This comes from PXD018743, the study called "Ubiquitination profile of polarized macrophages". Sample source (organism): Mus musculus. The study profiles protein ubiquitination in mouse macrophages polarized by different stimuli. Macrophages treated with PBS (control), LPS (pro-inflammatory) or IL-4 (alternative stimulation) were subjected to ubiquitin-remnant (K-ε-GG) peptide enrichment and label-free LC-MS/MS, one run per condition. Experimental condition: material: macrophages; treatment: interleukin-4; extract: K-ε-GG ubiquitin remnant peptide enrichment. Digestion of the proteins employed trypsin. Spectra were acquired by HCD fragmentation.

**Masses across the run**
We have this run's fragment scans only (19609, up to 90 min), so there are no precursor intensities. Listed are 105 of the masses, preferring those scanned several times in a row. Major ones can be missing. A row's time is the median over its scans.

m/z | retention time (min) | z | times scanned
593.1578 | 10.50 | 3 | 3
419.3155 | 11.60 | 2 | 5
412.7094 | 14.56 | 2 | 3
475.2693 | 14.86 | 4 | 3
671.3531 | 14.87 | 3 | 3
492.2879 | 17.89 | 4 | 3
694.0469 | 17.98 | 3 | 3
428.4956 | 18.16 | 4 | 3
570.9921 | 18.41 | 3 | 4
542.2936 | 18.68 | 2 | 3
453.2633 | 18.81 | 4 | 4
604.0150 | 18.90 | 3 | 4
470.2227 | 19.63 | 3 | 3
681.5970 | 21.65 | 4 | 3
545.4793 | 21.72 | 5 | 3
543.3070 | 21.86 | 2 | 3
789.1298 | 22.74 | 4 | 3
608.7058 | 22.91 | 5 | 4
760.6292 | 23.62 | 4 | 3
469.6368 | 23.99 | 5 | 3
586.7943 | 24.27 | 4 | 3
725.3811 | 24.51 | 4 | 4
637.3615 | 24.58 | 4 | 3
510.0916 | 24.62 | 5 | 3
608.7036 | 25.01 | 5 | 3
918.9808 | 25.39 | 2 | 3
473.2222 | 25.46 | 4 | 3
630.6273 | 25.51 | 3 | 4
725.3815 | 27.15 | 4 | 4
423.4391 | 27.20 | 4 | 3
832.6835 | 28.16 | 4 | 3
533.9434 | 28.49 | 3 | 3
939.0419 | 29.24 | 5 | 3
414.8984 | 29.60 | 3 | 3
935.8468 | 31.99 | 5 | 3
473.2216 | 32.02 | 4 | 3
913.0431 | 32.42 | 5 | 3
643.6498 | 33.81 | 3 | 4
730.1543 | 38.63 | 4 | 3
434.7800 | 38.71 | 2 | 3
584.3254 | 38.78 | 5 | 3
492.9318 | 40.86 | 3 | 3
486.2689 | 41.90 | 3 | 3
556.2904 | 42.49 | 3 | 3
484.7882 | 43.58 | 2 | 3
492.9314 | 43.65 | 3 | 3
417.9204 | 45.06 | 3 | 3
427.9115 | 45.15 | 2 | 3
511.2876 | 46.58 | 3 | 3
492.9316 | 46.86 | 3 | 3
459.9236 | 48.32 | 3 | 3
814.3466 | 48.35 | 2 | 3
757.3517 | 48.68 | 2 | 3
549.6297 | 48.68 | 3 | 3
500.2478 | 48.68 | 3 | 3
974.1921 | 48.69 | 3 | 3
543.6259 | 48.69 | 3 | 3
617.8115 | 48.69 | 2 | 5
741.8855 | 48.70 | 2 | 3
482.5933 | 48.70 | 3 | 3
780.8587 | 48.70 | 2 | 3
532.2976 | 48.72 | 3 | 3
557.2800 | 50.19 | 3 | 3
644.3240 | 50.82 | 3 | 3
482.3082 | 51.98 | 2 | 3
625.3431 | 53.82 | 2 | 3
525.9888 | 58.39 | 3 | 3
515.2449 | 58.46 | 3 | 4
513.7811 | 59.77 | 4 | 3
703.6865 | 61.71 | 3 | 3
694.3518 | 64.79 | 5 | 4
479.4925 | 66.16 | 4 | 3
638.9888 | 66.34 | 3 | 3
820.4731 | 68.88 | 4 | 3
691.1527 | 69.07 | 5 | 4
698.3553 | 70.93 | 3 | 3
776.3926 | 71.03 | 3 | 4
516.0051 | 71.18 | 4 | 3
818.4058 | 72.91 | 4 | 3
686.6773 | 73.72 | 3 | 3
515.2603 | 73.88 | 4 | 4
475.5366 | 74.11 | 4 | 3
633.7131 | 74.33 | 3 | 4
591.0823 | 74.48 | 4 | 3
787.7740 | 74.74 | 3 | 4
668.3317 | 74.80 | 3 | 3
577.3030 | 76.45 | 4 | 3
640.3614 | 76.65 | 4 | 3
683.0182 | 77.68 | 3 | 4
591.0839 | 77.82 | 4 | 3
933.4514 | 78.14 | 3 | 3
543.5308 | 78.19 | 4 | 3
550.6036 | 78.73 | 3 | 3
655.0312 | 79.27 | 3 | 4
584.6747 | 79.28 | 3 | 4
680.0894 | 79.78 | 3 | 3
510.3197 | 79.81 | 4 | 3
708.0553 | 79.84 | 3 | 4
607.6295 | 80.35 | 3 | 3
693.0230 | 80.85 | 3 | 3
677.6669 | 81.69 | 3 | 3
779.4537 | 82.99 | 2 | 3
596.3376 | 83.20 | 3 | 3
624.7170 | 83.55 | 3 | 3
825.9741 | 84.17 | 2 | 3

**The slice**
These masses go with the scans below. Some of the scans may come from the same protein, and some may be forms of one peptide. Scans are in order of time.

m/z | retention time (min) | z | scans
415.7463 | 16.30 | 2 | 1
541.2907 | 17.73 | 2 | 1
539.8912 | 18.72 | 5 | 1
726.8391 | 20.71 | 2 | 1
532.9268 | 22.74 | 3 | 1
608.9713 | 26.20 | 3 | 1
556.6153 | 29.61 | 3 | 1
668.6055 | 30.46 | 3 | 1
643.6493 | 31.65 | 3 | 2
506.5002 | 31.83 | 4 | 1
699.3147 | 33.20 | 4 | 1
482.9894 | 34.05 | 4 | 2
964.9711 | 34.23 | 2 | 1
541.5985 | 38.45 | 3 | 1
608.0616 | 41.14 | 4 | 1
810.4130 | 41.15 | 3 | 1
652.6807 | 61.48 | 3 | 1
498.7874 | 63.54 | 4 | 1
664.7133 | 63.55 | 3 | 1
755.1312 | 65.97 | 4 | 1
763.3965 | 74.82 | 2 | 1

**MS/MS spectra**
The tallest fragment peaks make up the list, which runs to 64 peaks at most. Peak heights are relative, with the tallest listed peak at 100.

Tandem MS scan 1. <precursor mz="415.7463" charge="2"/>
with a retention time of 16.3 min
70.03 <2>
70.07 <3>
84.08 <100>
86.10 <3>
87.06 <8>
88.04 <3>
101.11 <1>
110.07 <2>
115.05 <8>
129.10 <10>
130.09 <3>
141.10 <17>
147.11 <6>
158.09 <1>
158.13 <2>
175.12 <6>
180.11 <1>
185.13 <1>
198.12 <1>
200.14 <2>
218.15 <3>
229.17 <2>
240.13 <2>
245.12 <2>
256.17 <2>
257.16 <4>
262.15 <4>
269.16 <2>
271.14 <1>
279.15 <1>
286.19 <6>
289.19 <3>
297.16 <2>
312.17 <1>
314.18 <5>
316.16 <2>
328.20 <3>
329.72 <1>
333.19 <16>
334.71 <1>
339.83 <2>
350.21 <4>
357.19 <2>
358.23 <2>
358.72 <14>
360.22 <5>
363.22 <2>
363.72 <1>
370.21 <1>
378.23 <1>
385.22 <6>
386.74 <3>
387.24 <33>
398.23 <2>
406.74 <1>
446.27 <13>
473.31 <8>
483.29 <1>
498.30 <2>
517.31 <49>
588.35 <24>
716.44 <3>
What it could be:
1) K[GG]AAIASR	very strong
From: High affinity immunoglobulin epsilon receptor subunit gamma (Fcer1g, P20491)
Assigned peaks: 86.10 L/I immonium, 158.09 y1-NH3, 175.12 y1, 245.12 y2-NH3, 256.17 internal AAI, 262.15 y2, 286.19 a2, 297.16 b2-NH3, 314.18 b2, 316.16 y3-NH3, 333.19 y3, 385.22 b3, 406.74 precursor-H2O++, 446.27 y4, 498.30 b4, 517.31 y5, 588.35 y6

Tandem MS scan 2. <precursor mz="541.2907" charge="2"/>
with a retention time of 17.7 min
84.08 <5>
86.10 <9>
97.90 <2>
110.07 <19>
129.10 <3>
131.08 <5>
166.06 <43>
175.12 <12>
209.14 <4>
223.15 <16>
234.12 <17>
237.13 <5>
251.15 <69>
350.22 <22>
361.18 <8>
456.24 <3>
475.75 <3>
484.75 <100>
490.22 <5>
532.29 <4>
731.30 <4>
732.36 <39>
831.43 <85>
What it could be:
1) IHVK[GG]EGER	very strong
From: Cytoplasmic FMR1-interacting protein 1 (Cyfip1, Q7TMB8)
Assigned peaks: 86.10 L/I immonium, 110.07 H immonium, 175.12 y1, 209.14 internal HV-CO, 223.15 a2, 237.13 internal HV, 251.15 b2, 350.22 b3, 361.18 y3, 475.75 y7-H2O++, 484.75 y7++, 490.22 y4, 532.29 precursor-H2O++, 732.36 y5, 831.43 y6

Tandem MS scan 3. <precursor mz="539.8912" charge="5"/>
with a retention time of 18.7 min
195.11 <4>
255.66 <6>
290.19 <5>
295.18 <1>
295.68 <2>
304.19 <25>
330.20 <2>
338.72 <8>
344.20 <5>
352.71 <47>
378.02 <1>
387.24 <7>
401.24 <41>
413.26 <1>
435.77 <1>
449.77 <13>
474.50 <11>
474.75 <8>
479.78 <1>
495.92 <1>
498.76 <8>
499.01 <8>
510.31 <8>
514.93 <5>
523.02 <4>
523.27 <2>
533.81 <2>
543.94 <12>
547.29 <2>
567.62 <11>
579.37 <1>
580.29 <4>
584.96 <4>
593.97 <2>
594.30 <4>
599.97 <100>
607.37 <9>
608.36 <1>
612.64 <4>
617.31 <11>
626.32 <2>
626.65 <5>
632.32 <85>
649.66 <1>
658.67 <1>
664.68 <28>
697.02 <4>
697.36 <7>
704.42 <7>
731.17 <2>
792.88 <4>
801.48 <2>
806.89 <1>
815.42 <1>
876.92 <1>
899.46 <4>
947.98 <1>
What it could be: unassigned

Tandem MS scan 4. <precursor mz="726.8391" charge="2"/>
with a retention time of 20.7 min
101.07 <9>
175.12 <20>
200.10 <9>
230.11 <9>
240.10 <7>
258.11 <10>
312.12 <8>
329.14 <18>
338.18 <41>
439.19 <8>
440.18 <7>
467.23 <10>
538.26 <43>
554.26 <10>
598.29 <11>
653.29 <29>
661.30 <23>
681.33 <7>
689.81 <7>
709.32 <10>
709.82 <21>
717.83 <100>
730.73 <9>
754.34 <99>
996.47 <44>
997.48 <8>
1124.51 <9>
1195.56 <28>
What it could be:
1) QEAQK[GG]TDAEYR	very strong
From: Cytoplasmic FMR1-interacting protein 1 (Cyfip1, Q7TMB8)
Assigned peaks: 101.07 a1, 175.12 y1, 200.10 internal AQ, 230.11 a2, 240.10 b2-H2O, 258.11 b2, 312.12 b3-NH3, 329.14 b3, 338.18 y2, 439.19 b4-H2O, 440.18 b4-NH3, 467.23 y3, 538.26 y4, 554.26 y8-NH3++, 598.29 y9++, 653.29 y5, 681.33 b5-H2O, 717.83 precursor-H2O++, 754.34 y6, 996.47 y7, 1124.51 y8, 1195.56 y9

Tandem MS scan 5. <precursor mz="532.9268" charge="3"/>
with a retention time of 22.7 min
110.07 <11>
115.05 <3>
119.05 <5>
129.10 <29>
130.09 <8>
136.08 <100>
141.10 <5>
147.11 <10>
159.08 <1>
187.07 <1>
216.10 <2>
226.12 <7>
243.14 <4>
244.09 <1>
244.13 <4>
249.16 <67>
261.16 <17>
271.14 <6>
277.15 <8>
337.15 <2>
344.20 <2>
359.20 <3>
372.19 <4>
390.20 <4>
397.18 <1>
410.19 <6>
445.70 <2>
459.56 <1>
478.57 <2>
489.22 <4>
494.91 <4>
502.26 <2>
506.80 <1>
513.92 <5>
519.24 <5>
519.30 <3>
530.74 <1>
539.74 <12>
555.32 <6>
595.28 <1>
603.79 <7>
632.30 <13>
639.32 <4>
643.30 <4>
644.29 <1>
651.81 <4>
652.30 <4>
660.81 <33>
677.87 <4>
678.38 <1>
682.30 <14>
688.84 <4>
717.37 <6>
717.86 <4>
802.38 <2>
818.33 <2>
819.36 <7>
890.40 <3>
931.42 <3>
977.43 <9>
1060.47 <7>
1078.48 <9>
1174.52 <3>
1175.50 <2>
What it could be:
1) YIK[GG]TSAHYEENK	very strong
From: Cytoplasmic FMR1-interacting protein 1 (Cyfip1, Q7TMB8) (or a close relative)
Assigned peaks: 110.07 H immonium, 129.10 y1-H2O, 130.09 y1-NH3, 136.08 Y immonium, 147.11 y1, 159.08 internal SA, 216.10 internal EN-CO, 243.14 y2-H2O, 244.09 internal EN, 244.13 y2-NH3, 249.16 a2, 261.16 y2, 277.15 b2, 344.20 internal K[GG]T, 372.19 y3-H2O, 390.20 y3, 397.18 internal TSAH, 410.19 y6++, 445.70 y7++, 478.57 y11+++, 489.22 y8++, 502.26 b3-NH3, 519.24 y4, 519.30 b3, 530.74 y9-H2O++, 539.74 y9++, 595.28 b9-H2O++, 651.81 y10-H2O++, 652.30 y10-NH3++, 660.81 y10++, 682.30 y5, 819.36 y6, 890.40 y7, 977.43 y8, 1060.47 y9-H2O, 1078.48 y9

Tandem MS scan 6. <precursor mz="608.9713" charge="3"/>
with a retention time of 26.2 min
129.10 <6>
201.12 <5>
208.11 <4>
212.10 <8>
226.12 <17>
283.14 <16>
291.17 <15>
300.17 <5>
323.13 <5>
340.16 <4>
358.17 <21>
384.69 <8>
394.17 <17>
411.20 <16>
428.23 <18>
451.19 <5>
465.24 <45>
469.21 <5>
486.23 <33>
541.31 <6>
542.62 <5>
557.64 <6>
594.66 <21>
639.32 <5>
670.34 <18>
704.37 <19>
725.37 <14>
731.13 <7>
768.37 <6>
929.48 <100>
What it could be:
1) DK[GG]QPNAQPQYLHGSK	very strong
From: Cytoplasmic FMR1-interacting protein 1 (Cyfip1, Q7TMB8)
Assigned peaks: 129.10 y1-H2O, 212.10 internal PN, 226.12 internal QP, 283.14 b4-H2O++, 291.17 y3, 340.16 b2-H2O, 358.17 b2, 384.69 b6++, 411.20 y4-NH3, 428.23 y4, 465.24 y8++, 469.21 b3-NH3, 486.23 b3, 541.31 y5, 670.34 y12++, 704.37 y6, 725.37 y13-H2O++, 768.37 b6, 929.48 y8

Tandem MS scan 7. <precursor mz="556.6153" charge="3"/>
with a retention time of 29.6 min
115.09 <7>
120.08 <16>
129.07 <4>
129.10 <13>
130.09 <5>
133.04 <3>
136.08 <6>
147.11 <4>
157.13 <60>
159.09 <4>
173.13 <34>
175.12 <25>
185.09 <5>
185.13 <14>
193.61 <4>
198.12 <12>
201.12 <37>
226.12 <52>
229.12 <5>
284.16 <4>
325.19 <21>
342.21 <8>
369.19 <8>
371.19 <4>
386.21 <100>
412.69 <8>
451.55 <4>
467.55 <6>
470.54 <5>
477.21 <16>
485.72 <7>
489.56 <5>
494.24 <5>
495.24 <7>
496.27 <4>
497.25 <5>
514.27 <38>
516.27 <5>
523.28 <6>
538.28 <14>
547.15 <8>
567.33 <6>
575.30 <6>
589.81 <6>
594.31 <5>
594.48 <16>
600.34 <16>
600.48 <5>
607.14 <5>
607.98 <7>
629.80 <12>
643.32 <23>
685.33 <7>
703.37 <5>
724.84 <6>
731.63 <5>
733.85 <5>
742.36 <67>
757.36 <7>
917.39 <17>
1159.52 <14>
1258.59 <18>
What it could be:
1) AIPQVK[GG]C[Carbamidomethyl]NEQPNR	very strong
From: Cytoplasmic FMR1-interacting protein 1 (Cyfip1, Q7TMB8) (or a close relative)
Assigned peaks: 133.04 C(cam) immonium, 157.13 a2, 175.12 y1, 185.13 b2, 193.61 y3++, 198.12 internal PQ-CO, 226.12 internal PQ, 325.19 internal PQV, 342.21 internal VK[GG], 369.19 y3-NH3, 386.21 y3, 495.24 y11+++, 497.25 y4-NH3, 514.27 y4, 629.80 y9++, 643.32 y5, 742.36 y11++, 757.36 y6, 917.39 y7, 1159.52 y8, 1258.59 y9

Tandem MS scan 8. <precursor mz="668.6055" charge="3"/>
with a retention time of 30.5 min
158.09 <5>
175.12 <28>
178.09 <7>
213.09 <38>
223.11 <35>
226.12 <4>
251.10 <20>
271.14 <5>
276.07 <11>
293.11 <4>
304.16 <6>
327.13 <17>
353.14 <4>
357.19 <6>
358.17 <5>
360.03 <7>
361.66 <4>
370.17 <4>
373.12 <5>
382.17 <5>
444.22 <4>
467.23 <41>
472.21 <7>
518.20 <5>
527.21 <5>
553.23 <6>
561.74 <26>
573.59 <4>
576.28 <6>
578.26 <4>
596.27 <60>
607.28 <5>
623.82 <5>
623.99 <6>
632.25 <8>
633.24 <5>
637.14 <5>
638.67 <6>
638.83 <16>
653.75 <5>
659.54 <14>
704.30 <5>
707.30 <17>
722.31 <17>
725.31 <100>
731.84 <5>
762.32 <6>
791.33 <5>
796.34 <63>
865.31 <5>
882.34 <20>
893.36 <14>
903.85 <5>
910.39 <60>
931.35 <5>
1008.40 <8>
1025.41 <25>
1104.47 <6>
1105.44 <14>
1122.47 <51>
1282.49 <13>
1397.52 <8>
What it could be:
1) YSNK[GG]DC[Carbamidomethyl]PDNAEEYER	very strong
From: Cytoplasmic FMR1-interacting protein 1 (Cyfip1, Q7TMB8)
Assigned peaks: 158.09 y1-NH3, 175.12 y1, 213.09 internal PD, 223.11 a2, 251.10 b2, 276.07 internal DC[Carbamidomethyl], 293.11 internal EY, 304.16 y2, 327.13 internal PDN, 353.14 b5-NH3++, 357.19 internal NK[GG], 358.17 internal K[GG]D, 361.66 b5++, 373.12 internal DC[Carbamidomethyl]P, 444.22 internal SNK[GG], 467.23 y3, 472.21 internal NK[GG]D, 518.20 internal K[GG]DC[Carbamidomethyl], 527.21 internal PDNAE, 553.23 y9-NH3++, 561.74 y9++, 578.26 y4-H2O, 596.27 y4, 607.28 b4, 632.25 internal NK[GG]DC[Carbamidomethyl], 633.24 y10-NH3++, 704.30 b5-H2O, 707.30 y5-H2O, 722.31 b5, 725.31 y5, 796.34 y6, 865.31 b6-NH3, 882.34 b6, 893.36 y7-NH3, 910.39 y7, 1008.40 y8-NH3, 1025.41 y8, 1104.47 y9-H2O, 1105.44 y9-NH3, 1122.47 y9, 1282.49 y10, 1397.52 y11

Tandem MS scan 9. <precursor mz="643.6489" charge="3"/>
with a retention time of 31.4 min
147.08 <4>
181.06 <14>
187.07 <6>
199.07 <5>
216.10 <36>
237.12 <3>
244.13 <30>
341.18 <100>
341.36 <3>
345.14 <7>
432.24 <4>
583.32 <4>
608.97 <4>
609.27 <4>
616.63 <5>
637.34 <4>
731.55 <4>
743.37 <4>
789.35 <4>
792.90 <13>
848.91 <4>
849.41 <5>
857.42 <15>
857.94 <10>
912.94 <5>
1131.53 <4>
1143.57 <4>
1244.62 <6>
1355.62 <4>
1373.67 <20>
What it could be:
1) SQETYETLKHEK[GG]PPQ	very strong
From: High affinity immunoglobulin epsilon receptor subunit gamma (Fcer1g, P20491)
Assigned peaks: 147.08 y1, 199.07 b2-NH3, 216.10 b2, 244.13 y2, 341.18 y3, 345.14 b3, 583.32 y4, 637.34 internal KHEK[GG], 792.90 y12++, 848.91 y13-NH3++, 849.41 y6, 857.42 y13++, 912.94 y14-NH3++

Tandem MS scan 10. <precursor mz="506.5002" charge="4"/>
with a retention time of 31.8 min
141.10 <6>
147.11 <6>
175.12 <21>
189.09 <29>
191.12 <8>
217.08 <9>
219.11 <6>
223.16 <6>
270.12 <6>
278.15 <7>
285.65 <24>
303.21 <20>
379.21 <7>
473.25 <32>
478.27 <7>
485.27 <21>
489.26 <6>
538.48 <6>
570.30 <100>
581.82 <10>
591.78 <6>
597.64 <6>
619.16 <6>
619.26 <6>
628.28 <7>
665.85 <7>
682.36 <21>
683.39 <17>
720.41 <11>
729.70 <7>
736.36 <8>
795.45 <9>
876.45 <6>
What it could be:
1) SEC[Carbamidomethyl]K[GG]NQGATIHLPPSNR	strong
From: Cytoplasmic FMR1-interacting protein 1 (Cyfip1, Q7TMB8)
Assigned peaks: 175.12 y1, 189.09 a2, 217.08 b2, 285.65 y5++, 473.25 y4, 570.30 y5, 581.82 y11++, 683.39 y6

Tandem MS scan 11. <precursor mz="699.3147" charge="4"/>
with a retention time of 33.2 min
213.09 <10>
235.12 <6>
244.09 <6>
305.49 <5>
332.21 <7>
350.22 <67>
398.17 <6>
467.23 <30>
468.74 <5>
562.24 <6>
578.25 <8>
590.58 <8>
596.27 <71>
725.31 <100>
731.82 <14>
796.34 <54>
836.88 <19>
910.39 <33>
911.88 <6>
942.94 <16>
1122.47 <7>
What it could be:
1) LVHPTDKYSNK[GG]DC[Carbamidomethyl]PDNAEEYER	weak
2) LVHPTDK[GG]YSNKDC[Carbamidomethyl]PDNAEEYER	weak
Localization is not certain.
From: Cytoplasmic FMR1-interacting protein 1 (Cyfip1, Q7TMB8)
Assigned peaks, taking the likeliest candidate: 213.09 internal PD, 235.12 internal HP, 332.21 b3-H2O, 350.22 b3, 398.17 internal PDNA, 467.23 y3, 468.74 b8-H2O++, 578.25 y4-H2O, 596.27 y4, 725.31 y5, 796.34 y6, 836.88 b13++, 910.39 y7, 911.88 y14-H2O++, 942.94 b15++, 1122.47 y9

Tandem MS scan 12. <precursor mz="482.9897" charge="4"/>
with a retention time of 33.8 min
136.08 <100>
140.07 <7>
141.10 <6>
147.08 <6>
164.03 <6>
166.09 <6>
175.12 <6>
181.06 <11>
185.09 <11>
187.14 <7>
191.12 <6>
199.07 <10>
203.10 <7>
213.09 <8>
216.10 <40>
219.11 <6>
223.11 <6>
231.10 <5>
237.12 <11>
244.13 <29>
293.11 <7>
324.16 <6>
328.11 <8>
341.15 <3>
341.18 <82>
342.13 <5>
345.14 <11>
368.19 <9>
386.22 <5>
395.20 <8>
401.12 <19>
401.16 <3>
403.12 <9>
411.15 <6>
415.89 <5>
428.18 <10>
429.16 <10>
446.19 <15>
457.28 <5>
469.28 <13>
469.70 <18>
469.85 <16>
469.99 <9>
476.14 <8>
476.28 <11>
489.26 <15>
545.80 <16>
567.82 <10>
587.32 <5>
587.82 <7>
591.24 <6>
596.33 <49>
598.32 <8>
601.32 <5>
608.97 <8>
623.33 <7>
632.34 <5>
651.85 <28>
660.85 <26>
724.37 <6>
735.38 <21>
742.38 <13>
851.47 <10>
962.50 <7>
The same neutral mass as scan 9, at another charge, but 2 min later. A modification may sit on another residue here, which would move the fragments between the two sites. Shared peaks include that scan's b2, b3, y1, y2 and y3.
What it could be:
1) SQETYETLK[GG]HEKPPQ	very strong
From: High affinity immunoglobulin epsilon receptor subunit gamma (Fcer1g, P20491)
Assigned peaks: 136.08 Y immonium, 147.08 y1, 199.07 b2-NH3, 203.10 internal ET-CO, 213.09 internal ET-H2O, 216.10 b2, 231.10 internal ET, 244.13 y2, 293.11 internal YE, 324.16 y3-NH3, 328.11 b3-NH3, 341.18 y3, 345.14 b3, 368.19 y6++, 395.20 internal HEK, 428.18 b4-H2O, 429.16 b4-NH3, 446.19 b4, 457.28 internal TLK[GG], 469.28 y4, 489.26 y7++, 545.80 y8++, 587.32 y9-H2O++, 587.82 y9-NH3++, 591.24 b5-H2O, 596.33 y9++, 598.32 y5, 651.85 y10-H2O++, 660.85 y10++, 735.38 y6, 742.38 y11++

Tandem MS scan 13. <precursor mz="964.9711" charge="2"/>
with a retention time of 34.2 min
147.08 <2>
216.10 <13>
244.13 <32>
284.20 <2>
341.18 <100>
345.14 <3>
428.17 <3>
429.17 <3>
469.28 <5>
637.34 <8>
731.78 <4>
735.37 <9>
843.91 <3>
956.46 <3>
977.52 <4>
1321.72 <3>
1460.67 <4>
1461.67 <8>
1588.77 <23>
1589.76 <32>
Same neutral mass as scan 12, at another charge and at about the same time. Recurring here: scan 12's b2, b3, y1, y2, y3, y4 and y6.
What it could be:
1) SQETYETLK[GG]HEKPPQ	very strong
From: High affinity immunoglobulin epsilon receptor subunit gamma (Fcer1g, P20491)
Assigned peaks: 147.08 y1, 216.10 b2, 244.13 y2, 341.18 y3, 345.14 b3, 428.17 b4-H2O, 469.28 y4, 637.34 internal K[GG]HEK, 735.37 y6, 956.46 precursor-NH3++, 977.52 y7, 1460.67 b11, 1588.77 b12

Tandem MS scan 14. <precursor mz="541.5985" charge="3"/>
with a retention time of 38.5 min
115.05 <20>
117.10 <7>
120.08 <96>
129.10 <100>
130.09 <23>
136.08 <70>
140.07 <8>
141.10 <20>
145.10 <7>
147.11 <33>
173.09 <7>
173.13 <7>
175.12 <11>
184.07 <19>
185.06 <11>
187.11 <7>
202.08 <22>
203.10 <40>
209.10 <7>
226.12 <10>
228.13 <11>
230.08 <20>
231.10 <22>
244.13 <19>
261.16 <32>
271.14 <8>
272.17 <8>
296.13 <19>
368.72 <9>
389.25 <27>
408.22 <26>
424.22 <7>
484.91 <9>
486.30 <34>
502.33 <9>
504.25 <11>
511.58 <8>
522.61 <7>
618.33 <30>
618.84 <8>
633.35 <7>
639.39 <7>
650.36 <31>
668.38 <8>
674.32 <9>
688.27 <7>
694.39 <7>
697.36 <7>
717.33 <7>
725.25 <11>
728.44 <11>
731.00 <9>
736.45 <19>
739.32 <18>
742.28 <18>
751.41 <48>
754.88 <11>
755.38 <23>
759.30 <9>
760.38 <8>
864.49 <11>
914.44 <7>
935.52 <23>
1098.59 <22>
What it could be:
1) NDSAHYALTK[GG]FNK	strong
From: Cytoplasmic FMR1-interacting protein 1 (Cyfip1, Q7TMB8)
Assigned peaks: 120.08 F immonium, 129.10 y1-H2O, 130.09 y1-NH3, 136.08 Y immonium, 147.11 y1, 202.08 a2, 209.10 internal AH, 230.08 b2, 244.13 y2-NH3, 261.16 y2, 296.13 internal SAH, 408.22 y3, 504.25 internal K[GG]FN, 618.33 y9++, 650.36 y4, 688.27 b6, 697.36 y11++, 742.28 b7-NH3, 751.41 y5, 754.88 y12++, 759.30 b7, 864.49 y6, 935.52 y7, 1098.59 y8

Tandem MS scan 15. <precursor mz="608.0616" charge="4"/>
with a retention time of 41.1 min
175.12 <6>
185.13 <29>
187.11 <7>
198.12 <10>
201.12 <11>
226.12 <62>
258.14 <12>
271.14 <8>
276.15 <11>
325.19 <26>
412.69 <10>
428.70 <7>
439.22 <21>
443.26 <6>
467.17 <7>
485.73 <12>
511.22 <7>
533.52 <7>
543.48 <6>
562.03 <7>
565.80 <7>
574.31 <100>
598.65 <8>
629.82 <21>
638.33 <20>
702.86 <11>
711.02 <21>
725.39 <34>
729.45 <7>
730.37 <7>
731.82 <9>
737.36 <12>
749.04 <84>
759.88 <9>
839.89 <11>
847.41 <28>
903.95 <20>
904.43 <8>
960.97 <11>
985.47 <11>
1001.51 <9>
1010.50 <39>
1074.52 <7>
Relative to scan 7, this peptide measures about 761.39 Da heavier. The peaks in common include that scan's b2. Moved by the same mass, divided by the ion's charge: scan 7's y3++ to 574.31 (y9++ here), y9++ to 1010.50 (y15++ here), y11+++ to 749.04 (y17+++ here).
What it could be:
1) AIPQVK[GG]C[Carbamidomethyl]NEQPNRVEIYEK	very strong
From: Cytoplasmic FMR1-interacting protein 1 (Cyfip1, Q7TMB8) (or a close relative)
Assigned peaks: 185.13 b2, 198.12 internal PQ-CO, 226.12 internal PQ, 258.14 y2-H2O, 276.15 y2, 325.19 internal PQV, 439.22 y3, 562.03 y17++++, 565.80 y9-NH3++, 574.31 y9++, 629.82 y10-NH3++, 638.33 y10++, 702.86 y11++, 749.04 y17+++, 759.88 y12++, 839.89 y13++, 960.97 y14++, 1001.51 y15-H2O++, 1010.50 y15++, 1074.52 y16++

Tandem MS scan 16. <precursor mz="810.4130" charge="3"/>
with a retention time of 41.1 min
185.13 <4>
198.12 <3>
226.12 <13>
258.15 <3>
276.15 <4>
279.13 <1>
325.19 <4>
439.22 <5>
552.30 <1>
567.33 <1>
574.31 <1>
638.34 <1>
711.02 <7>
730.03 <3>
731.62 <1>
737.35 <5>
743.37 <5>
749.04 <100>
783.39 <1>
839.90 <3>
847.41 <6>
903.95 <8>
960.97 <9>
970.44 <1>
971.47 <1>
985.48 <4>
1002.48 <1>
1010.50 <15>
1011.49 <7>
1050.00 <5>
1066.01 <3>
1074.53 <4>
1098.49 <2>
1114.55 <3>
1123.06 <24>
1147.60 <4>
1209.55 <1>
Same neutral mass as scan 15, in a different charge state and at about the same time. The peaks in common include that scan's y3, y9++, y10++, y13++, y14++, y15++, y16++ and y17+++.
What it could be:
1) AIPQVK[GG]C[Carbamidomethyl]NEQPNRVEIYEK	very strong
From: Cytoplasmic FMR1-interacting protein 1 (Cyfip1, Q7TMB8) (or a close relative)
Assigned peaks: 185.13 b2, 258.15 y2-H2O, 276.15 y2, 325.19 internal PQV, 439.22 y3, 552.30 y4, 567.33 internal PQVK[GG], 574.31 y9++, 638.34 y10++, 749.04 y17+++, 839.90 y13++, 960.97 y14++, 1010.50 y15++, 1066.01 y16-NH3++, 1074.53 y16++, 1114.55 y17-NH3++, 1123.06 y17++, 1147.60 y9

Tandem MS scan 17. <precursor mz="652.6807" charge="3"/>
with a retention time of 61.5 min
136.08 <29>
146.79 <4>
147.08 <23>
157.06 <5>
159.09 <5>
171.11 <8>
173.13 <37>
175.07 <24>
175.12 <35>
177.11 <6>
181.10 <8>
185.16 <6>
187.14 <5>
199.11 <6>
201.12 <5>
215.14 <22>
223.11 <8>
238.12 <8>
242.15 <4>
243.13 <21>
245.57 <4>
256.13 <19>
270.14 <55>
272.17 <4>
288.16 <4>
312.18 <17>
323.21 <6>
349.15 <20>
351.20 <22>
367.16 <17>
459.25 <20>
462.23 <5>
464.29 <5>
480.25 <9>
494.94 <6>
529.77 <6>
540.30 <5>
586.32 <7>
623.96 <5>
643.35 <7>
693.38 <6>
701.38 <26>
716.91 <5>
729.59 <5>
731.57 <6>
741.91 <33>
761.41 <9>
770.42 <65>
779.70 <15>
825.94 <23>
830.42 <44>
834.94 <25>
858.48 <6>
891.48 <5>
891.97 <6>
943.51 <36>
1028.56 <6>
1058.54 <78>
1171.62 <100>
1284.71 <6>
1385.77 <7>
What it could be:
1) SSLEGPTILDIEK[GG]FHR	very strong
From: Cytoplasmic FMR1-interacting protein 1 (Cyfip1, Q7TMB8)
Assigned peaks: 147.08 a2, 157.06 b2-H2O, 171.11 internal PT-CO, 173.13 internal SL-CO, 175.07 b2, 175.12 y1, 181.10 internal PT-H2O, 187.14 internal TI-CO, 199.11 internal PT, 201.12 internal SL, 215.14 internal TI, 238.12 internal GPT-H2O, 243.13 internal LE, 256.13 internal GPT, 270.14 b3-H2O, 288.16 b3, 312.18 y2, 351.20 y4++, 459.25 y3, 529.77 y7++, 540.30 internal PTILD, 586.32 y8++, 693.38 y10++, 701.38 y4, 741.91 y11++, 761.41 y12-H2O++, 770.42 y12++, 825.94 y13-H2O++, 830.42 y5, 834.94 y13++, 891.48 y14++, 943.51 y6, 1058.54 y7, 1171.62 y8, 1284.71 y9, 1385.77 y10

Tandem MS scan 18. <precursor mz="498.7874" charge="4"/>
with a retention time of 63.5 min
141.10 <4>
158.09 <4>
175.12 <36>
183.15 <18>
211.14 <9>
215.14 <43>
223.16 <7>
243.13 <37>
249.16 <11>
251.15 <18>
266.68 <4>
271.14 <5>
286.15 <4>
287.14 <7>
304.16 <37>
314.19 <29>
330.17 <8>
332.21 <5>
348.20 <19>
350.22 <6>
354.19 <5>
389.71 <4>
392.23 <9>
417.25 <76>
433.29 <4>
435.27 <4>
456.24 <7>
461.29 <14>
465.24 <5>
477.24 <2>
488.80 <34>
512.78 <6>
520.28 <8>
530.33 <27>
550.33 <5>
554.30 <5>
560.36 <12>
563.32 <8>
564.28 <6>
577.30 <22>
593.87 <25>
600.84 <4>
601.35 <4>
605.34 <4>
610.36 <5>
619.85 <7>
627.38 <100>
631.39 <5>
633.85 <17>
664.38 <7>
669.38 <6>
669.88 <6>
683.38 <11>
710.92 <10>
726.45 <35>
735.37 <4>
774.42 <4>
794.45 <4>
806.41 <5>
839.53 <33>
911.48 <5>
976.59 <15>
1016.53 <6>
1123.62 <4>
What it could be:
1) LESK[GG]YAPLHLVPLIER	very strong
From: Cytoplasmic FMR1-interacting protein 1 (Cyfip1, Q7TMB8)
Assigned peaks: 158.09 y1-NH3, 175.12 y1, 183.15 internal PL-CO, 211.14 internal PL, 215.14 a2, 223.16 internal LH-CO, 243.13 b2, 251.15 internal LH, 286.15 y2-H2O, 287.14 y2-NH3, 304.16 y2, 314.19 y5++, 330.17 b3, 348.20 internal PLH, 350.22 internal HLV, 417.25 y3, 461.29 internal PLHL, 477.24 internal K[GG]YA, 488.80 y8++, 530.33 y4, 554.30 b4-H2O, 560.36 internal PLHLV, 564.28 internal SK[GG]YA, 577.30 b9++, 593.87 y10++, 610.36 y5-NH3, 627.38 y5, 633.85 b10++, 683.38 b11++, 710.92 y12++, 726.45 y6, 735.37 b5, 806.41 b6, 839.53 y7, 976.59 y8, 1016.53 b8

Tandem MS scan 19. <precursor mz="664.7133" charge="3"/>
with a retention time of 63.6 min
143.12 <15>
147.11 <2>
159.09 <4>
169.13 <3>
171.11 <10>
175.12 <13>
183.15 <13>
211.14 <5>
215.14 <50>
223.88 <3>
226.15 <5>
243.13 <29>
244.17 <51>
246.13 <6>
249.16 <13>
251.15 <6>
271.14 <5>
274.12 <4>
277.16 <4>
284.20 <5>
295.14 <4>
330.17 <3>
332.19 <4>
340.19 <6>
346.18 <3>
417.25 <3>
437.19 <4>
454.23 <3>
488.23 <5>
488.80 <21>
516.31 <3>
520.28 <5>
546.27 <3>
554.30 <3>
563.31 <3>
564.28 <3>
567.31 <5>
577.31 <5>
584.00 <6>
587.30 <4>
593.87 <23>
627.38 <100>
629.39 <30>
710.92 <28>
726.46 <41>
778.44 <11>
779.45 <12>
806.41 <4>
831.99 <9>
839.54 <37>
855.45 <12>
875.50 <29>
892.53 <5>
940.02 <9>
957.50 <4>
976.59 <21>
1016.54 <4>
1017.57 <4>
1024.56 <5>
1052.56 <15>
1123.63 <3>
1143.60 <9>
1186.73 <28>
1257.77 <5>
Same neutral mass as scan 18, in a different charge state and at about the same time. Shared peaks include that scan's y3, y5, y6, y7, y8, y8++, y10++ and y12++.
What it could be:
1) LESK[GG]YAPLHLVPLIER	very strong
From: Cytoplasmic FMR1-interacting protein 1 (Cyfip1, Q7TMB8)
Assigned peaks: 175.12 y1, 183.15 internal PL-CO, 211.14 internal PL, 215.14 a2, 243.13 b2, 251.15 internal LH, 330.17 b3, 417.25 y3, 488.80 y8++, 554.30 b4-H2O, 564.28 internal SK[GG]YA, 577.31 b9++, 584.00 y14+++, 593.87 y10++, 627.38 y5, 629.39 y11++, 710.92 y12++, 726.46 y6, 779.45 b13-H2O++, 806.41 b6, 831.99 y13++, 839.54 y7, 875.50 y14++, 940.02 y15++, 976.59 y8, 1016.54 b8, 1186.73 y10, 1257.77 y11
Probable second peptide in the scan: LYC[Carbamidomethyl]IYVAIGQK [z=2] - 147.11 y1, 277.16 b2, 332.19 y3, 437.19 b3, 516.31 y5, 778.44 y7

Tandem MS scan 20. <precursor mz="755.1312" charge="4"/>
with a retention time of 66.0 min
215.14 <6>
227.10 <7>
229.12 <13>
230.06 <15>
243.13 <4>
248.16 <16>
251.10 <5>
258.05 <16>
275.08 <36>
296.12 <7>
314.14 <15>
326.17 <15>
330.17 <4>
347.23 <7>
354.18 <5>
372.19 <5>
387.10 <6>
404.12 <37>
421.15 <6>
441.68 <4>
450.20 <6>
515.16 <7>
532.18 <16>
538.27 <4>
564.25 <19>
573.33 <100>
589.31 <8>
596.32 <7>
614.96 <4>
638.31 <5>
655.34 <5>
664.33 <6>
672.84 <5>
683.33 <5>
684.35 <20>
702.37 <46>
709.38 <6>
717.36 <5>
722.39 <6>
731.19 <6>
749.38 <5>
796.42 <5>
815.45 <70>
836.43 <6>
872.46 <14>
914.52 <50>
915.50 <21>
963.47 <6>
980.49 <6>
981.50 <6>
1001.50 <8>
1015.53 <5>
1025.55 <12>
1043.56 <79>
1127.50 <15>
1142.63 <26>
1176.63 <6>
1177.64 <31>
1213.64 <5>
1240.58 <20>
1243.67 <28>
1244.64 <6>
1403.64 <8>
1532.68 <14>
What it could be:
1) C[Carbamidomethyl]NEQPNRVEIYEK[GG]TVEVLEPEVTK	very strong
From: Cytoplasmic FMR1-interacting protein 1 (Cyfip1, Q7TMB8) (or a close relative)
Assigned peaks: 215.14 internal EI-CO, 227.10 internal EP, 229.12 internal VE, 243.13 internal EI, 248.16 y2, 258.05 b2-NH3, 275.08 b2, 326.17 internal PEV, 330.17 internal TVE, 347.23 y3, 354.18 internal EK[GG]-H2O, 372.19 internal EK[GG], 387.10 b3-NH3, 404.12 b3, 441.68 b7-NH3++, 450.20 b7++, 515.16 b4-NH3, 532.18 b4, 564.25 b9++, 573.33 y5, 596.32 internal PNRVE, 684.35 y6-H2O, 702.37 y6, 815.45 y7, 914.52 y8, 1025.55 y9-H2O, 1043.56 y9, 1127.50 b9, 1142.63 y10, 1240.58 b10, 1243.67 y11, 1403.64 b11, 1532.68 b12

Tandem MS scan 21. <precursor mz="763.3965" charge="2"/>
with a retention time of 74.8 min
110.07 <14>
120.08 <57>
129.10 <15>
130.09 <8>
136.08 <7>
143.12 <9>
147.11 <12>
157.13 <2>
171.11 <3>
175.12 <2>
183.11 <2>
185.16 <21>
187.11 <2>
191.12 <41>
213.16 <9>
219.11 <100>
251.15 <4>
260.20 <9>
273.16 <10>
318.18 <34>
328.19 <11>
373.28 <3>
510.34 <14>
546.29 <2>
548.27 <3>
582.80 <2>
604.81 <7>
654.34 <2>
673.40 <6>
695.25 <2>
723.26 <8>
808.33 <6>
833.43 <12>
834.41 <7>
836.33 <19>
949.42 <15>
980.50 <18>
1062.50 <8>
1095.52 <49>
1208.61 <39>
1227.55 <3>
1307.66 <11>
What it could be:
1) FAVLDFC[Carbamidomethyl]YHLLK	very strong
From: Cytoplasmic FMR1-interacting protein 1 (Cyfip1, Q7TMB8)
Assigned peaks: 110.07 H immonium, 120.08 F immonium, 129.10 y1-H2O, 130.09 y1-NH3, 136.08 Y immonium, 143.12 internal AV-CO, 147.11 y1, 171.11 internal AV, 185.16 internal VL-CO, 191.12 a2, 213.16 internal VL, 219.11 b2, 251.15 internal HL, 260.20 y2, 318.18 b3, 328.19 internal VLD, 373.28 y3, 510.34 y4, 546.29 b5, 548.27 y8++, 604.81 y9++, 654.34 y10++, 673.40 y5, 833.43 y6, 980.50 y7, 1095.52 y8, 1208.61 y9

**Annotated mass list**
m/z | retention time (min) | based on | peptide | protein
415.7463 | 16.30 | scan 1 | K[GG]AAIASR | Fcer1g
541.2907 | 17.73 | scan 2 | IHVK[GG]EGER | Cyfip1
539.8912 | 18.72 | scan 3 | unassigned | -
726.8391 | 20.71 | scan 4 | QEAQK[GG]TDAEYR | Cyfip1
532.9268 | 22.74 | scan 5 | YIK[GG]TSAHYEENK | Cyfip1 (or a close relative)
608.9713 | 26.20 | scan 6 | DK[GG]QPNAQPQYLHGSK | Cyfip1
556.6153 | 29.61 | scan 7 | AIPQVK[GG]C[Carbamidomethyl]NEQPNR | Cyfip1 (or a close relative)
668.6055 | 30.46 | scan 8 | YSNK[GG]DC[Carbamidomethyl]PDNAEEYER | Cyfip1
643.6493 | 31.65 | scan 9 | SQETYETLKHEK[GG]PPQ | Fcer1g
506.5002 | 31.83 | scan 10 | SEC[Carbamidomethyl]K[GG]NQGATIHLPPSNR | Cyfip1
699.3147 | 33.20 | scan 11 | LVHPTDKYSNK[GG]DC[Carbamidomethyl]PDNAEEYER (site uncertain) | Cyfip1
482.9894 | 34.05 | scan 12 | SQETYETLK[GG]HEKPPQ | Fcer1g
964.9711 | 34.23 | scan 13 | SQETYETLK[GG]HEKPPQ | Fcer1g
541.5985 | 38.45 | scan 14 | NDSAHYALTK[GG]FNK | Cyfip1
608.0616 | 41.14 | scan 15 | AIPQVK[GG]C[Carbamidomethyl]NEQPNRVEIYEK | Cyfip1 (or a close relative)
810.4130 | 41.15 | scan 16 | AIPQVK[GG]C[Carbamidomethyl]NEQPNRVEIYEK | Cyfip1 (or a close relative)
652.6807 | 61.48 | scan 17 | SSLEGPTILDIEK[GG]FHR | Cyfip1
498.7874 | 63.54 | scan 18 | LESK[GG]YAPLHLVPLIER | Cyfip1
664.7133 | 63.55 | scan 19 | LESK[GG]YAPLHLVPLIER | Cyfip1
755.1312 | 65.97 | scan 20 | C[Carbamidomethyl]NEQPNRVEIYEK[GG]TVEVLEPEVTK | Cyfip1 (or a close relative)
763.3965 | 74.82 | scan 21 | FAVLDFC[Carbamidomethyl]YHLLK | Cyfip1

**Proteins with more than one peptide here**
- Scans 1, 9, 12 and 13: 2 peptides of High affinity immunoglobulin epsilon receptor subunit gamma (Fcer1g, P20491). These scans cover residues 52-58 and 72-86 of its 86 residues.
- Scans 2, 4, 5, 6, 7, 8, 10, 11, 14, 15, 16, 17, 18, 19, 20 and 21: 14 peptides of Cytoplasmic FMR1-interacting protein 1 (Cyfip1, Q7TMB8). These scans cover residues 92-121, 318-329, 378-388, 416-437, 582-597, 672-684, 729-745, 878-892, 1035-1042, 1050-1065 and 1174-1185 of its 1253 residues. 4 of the peptides could also come from a close relative.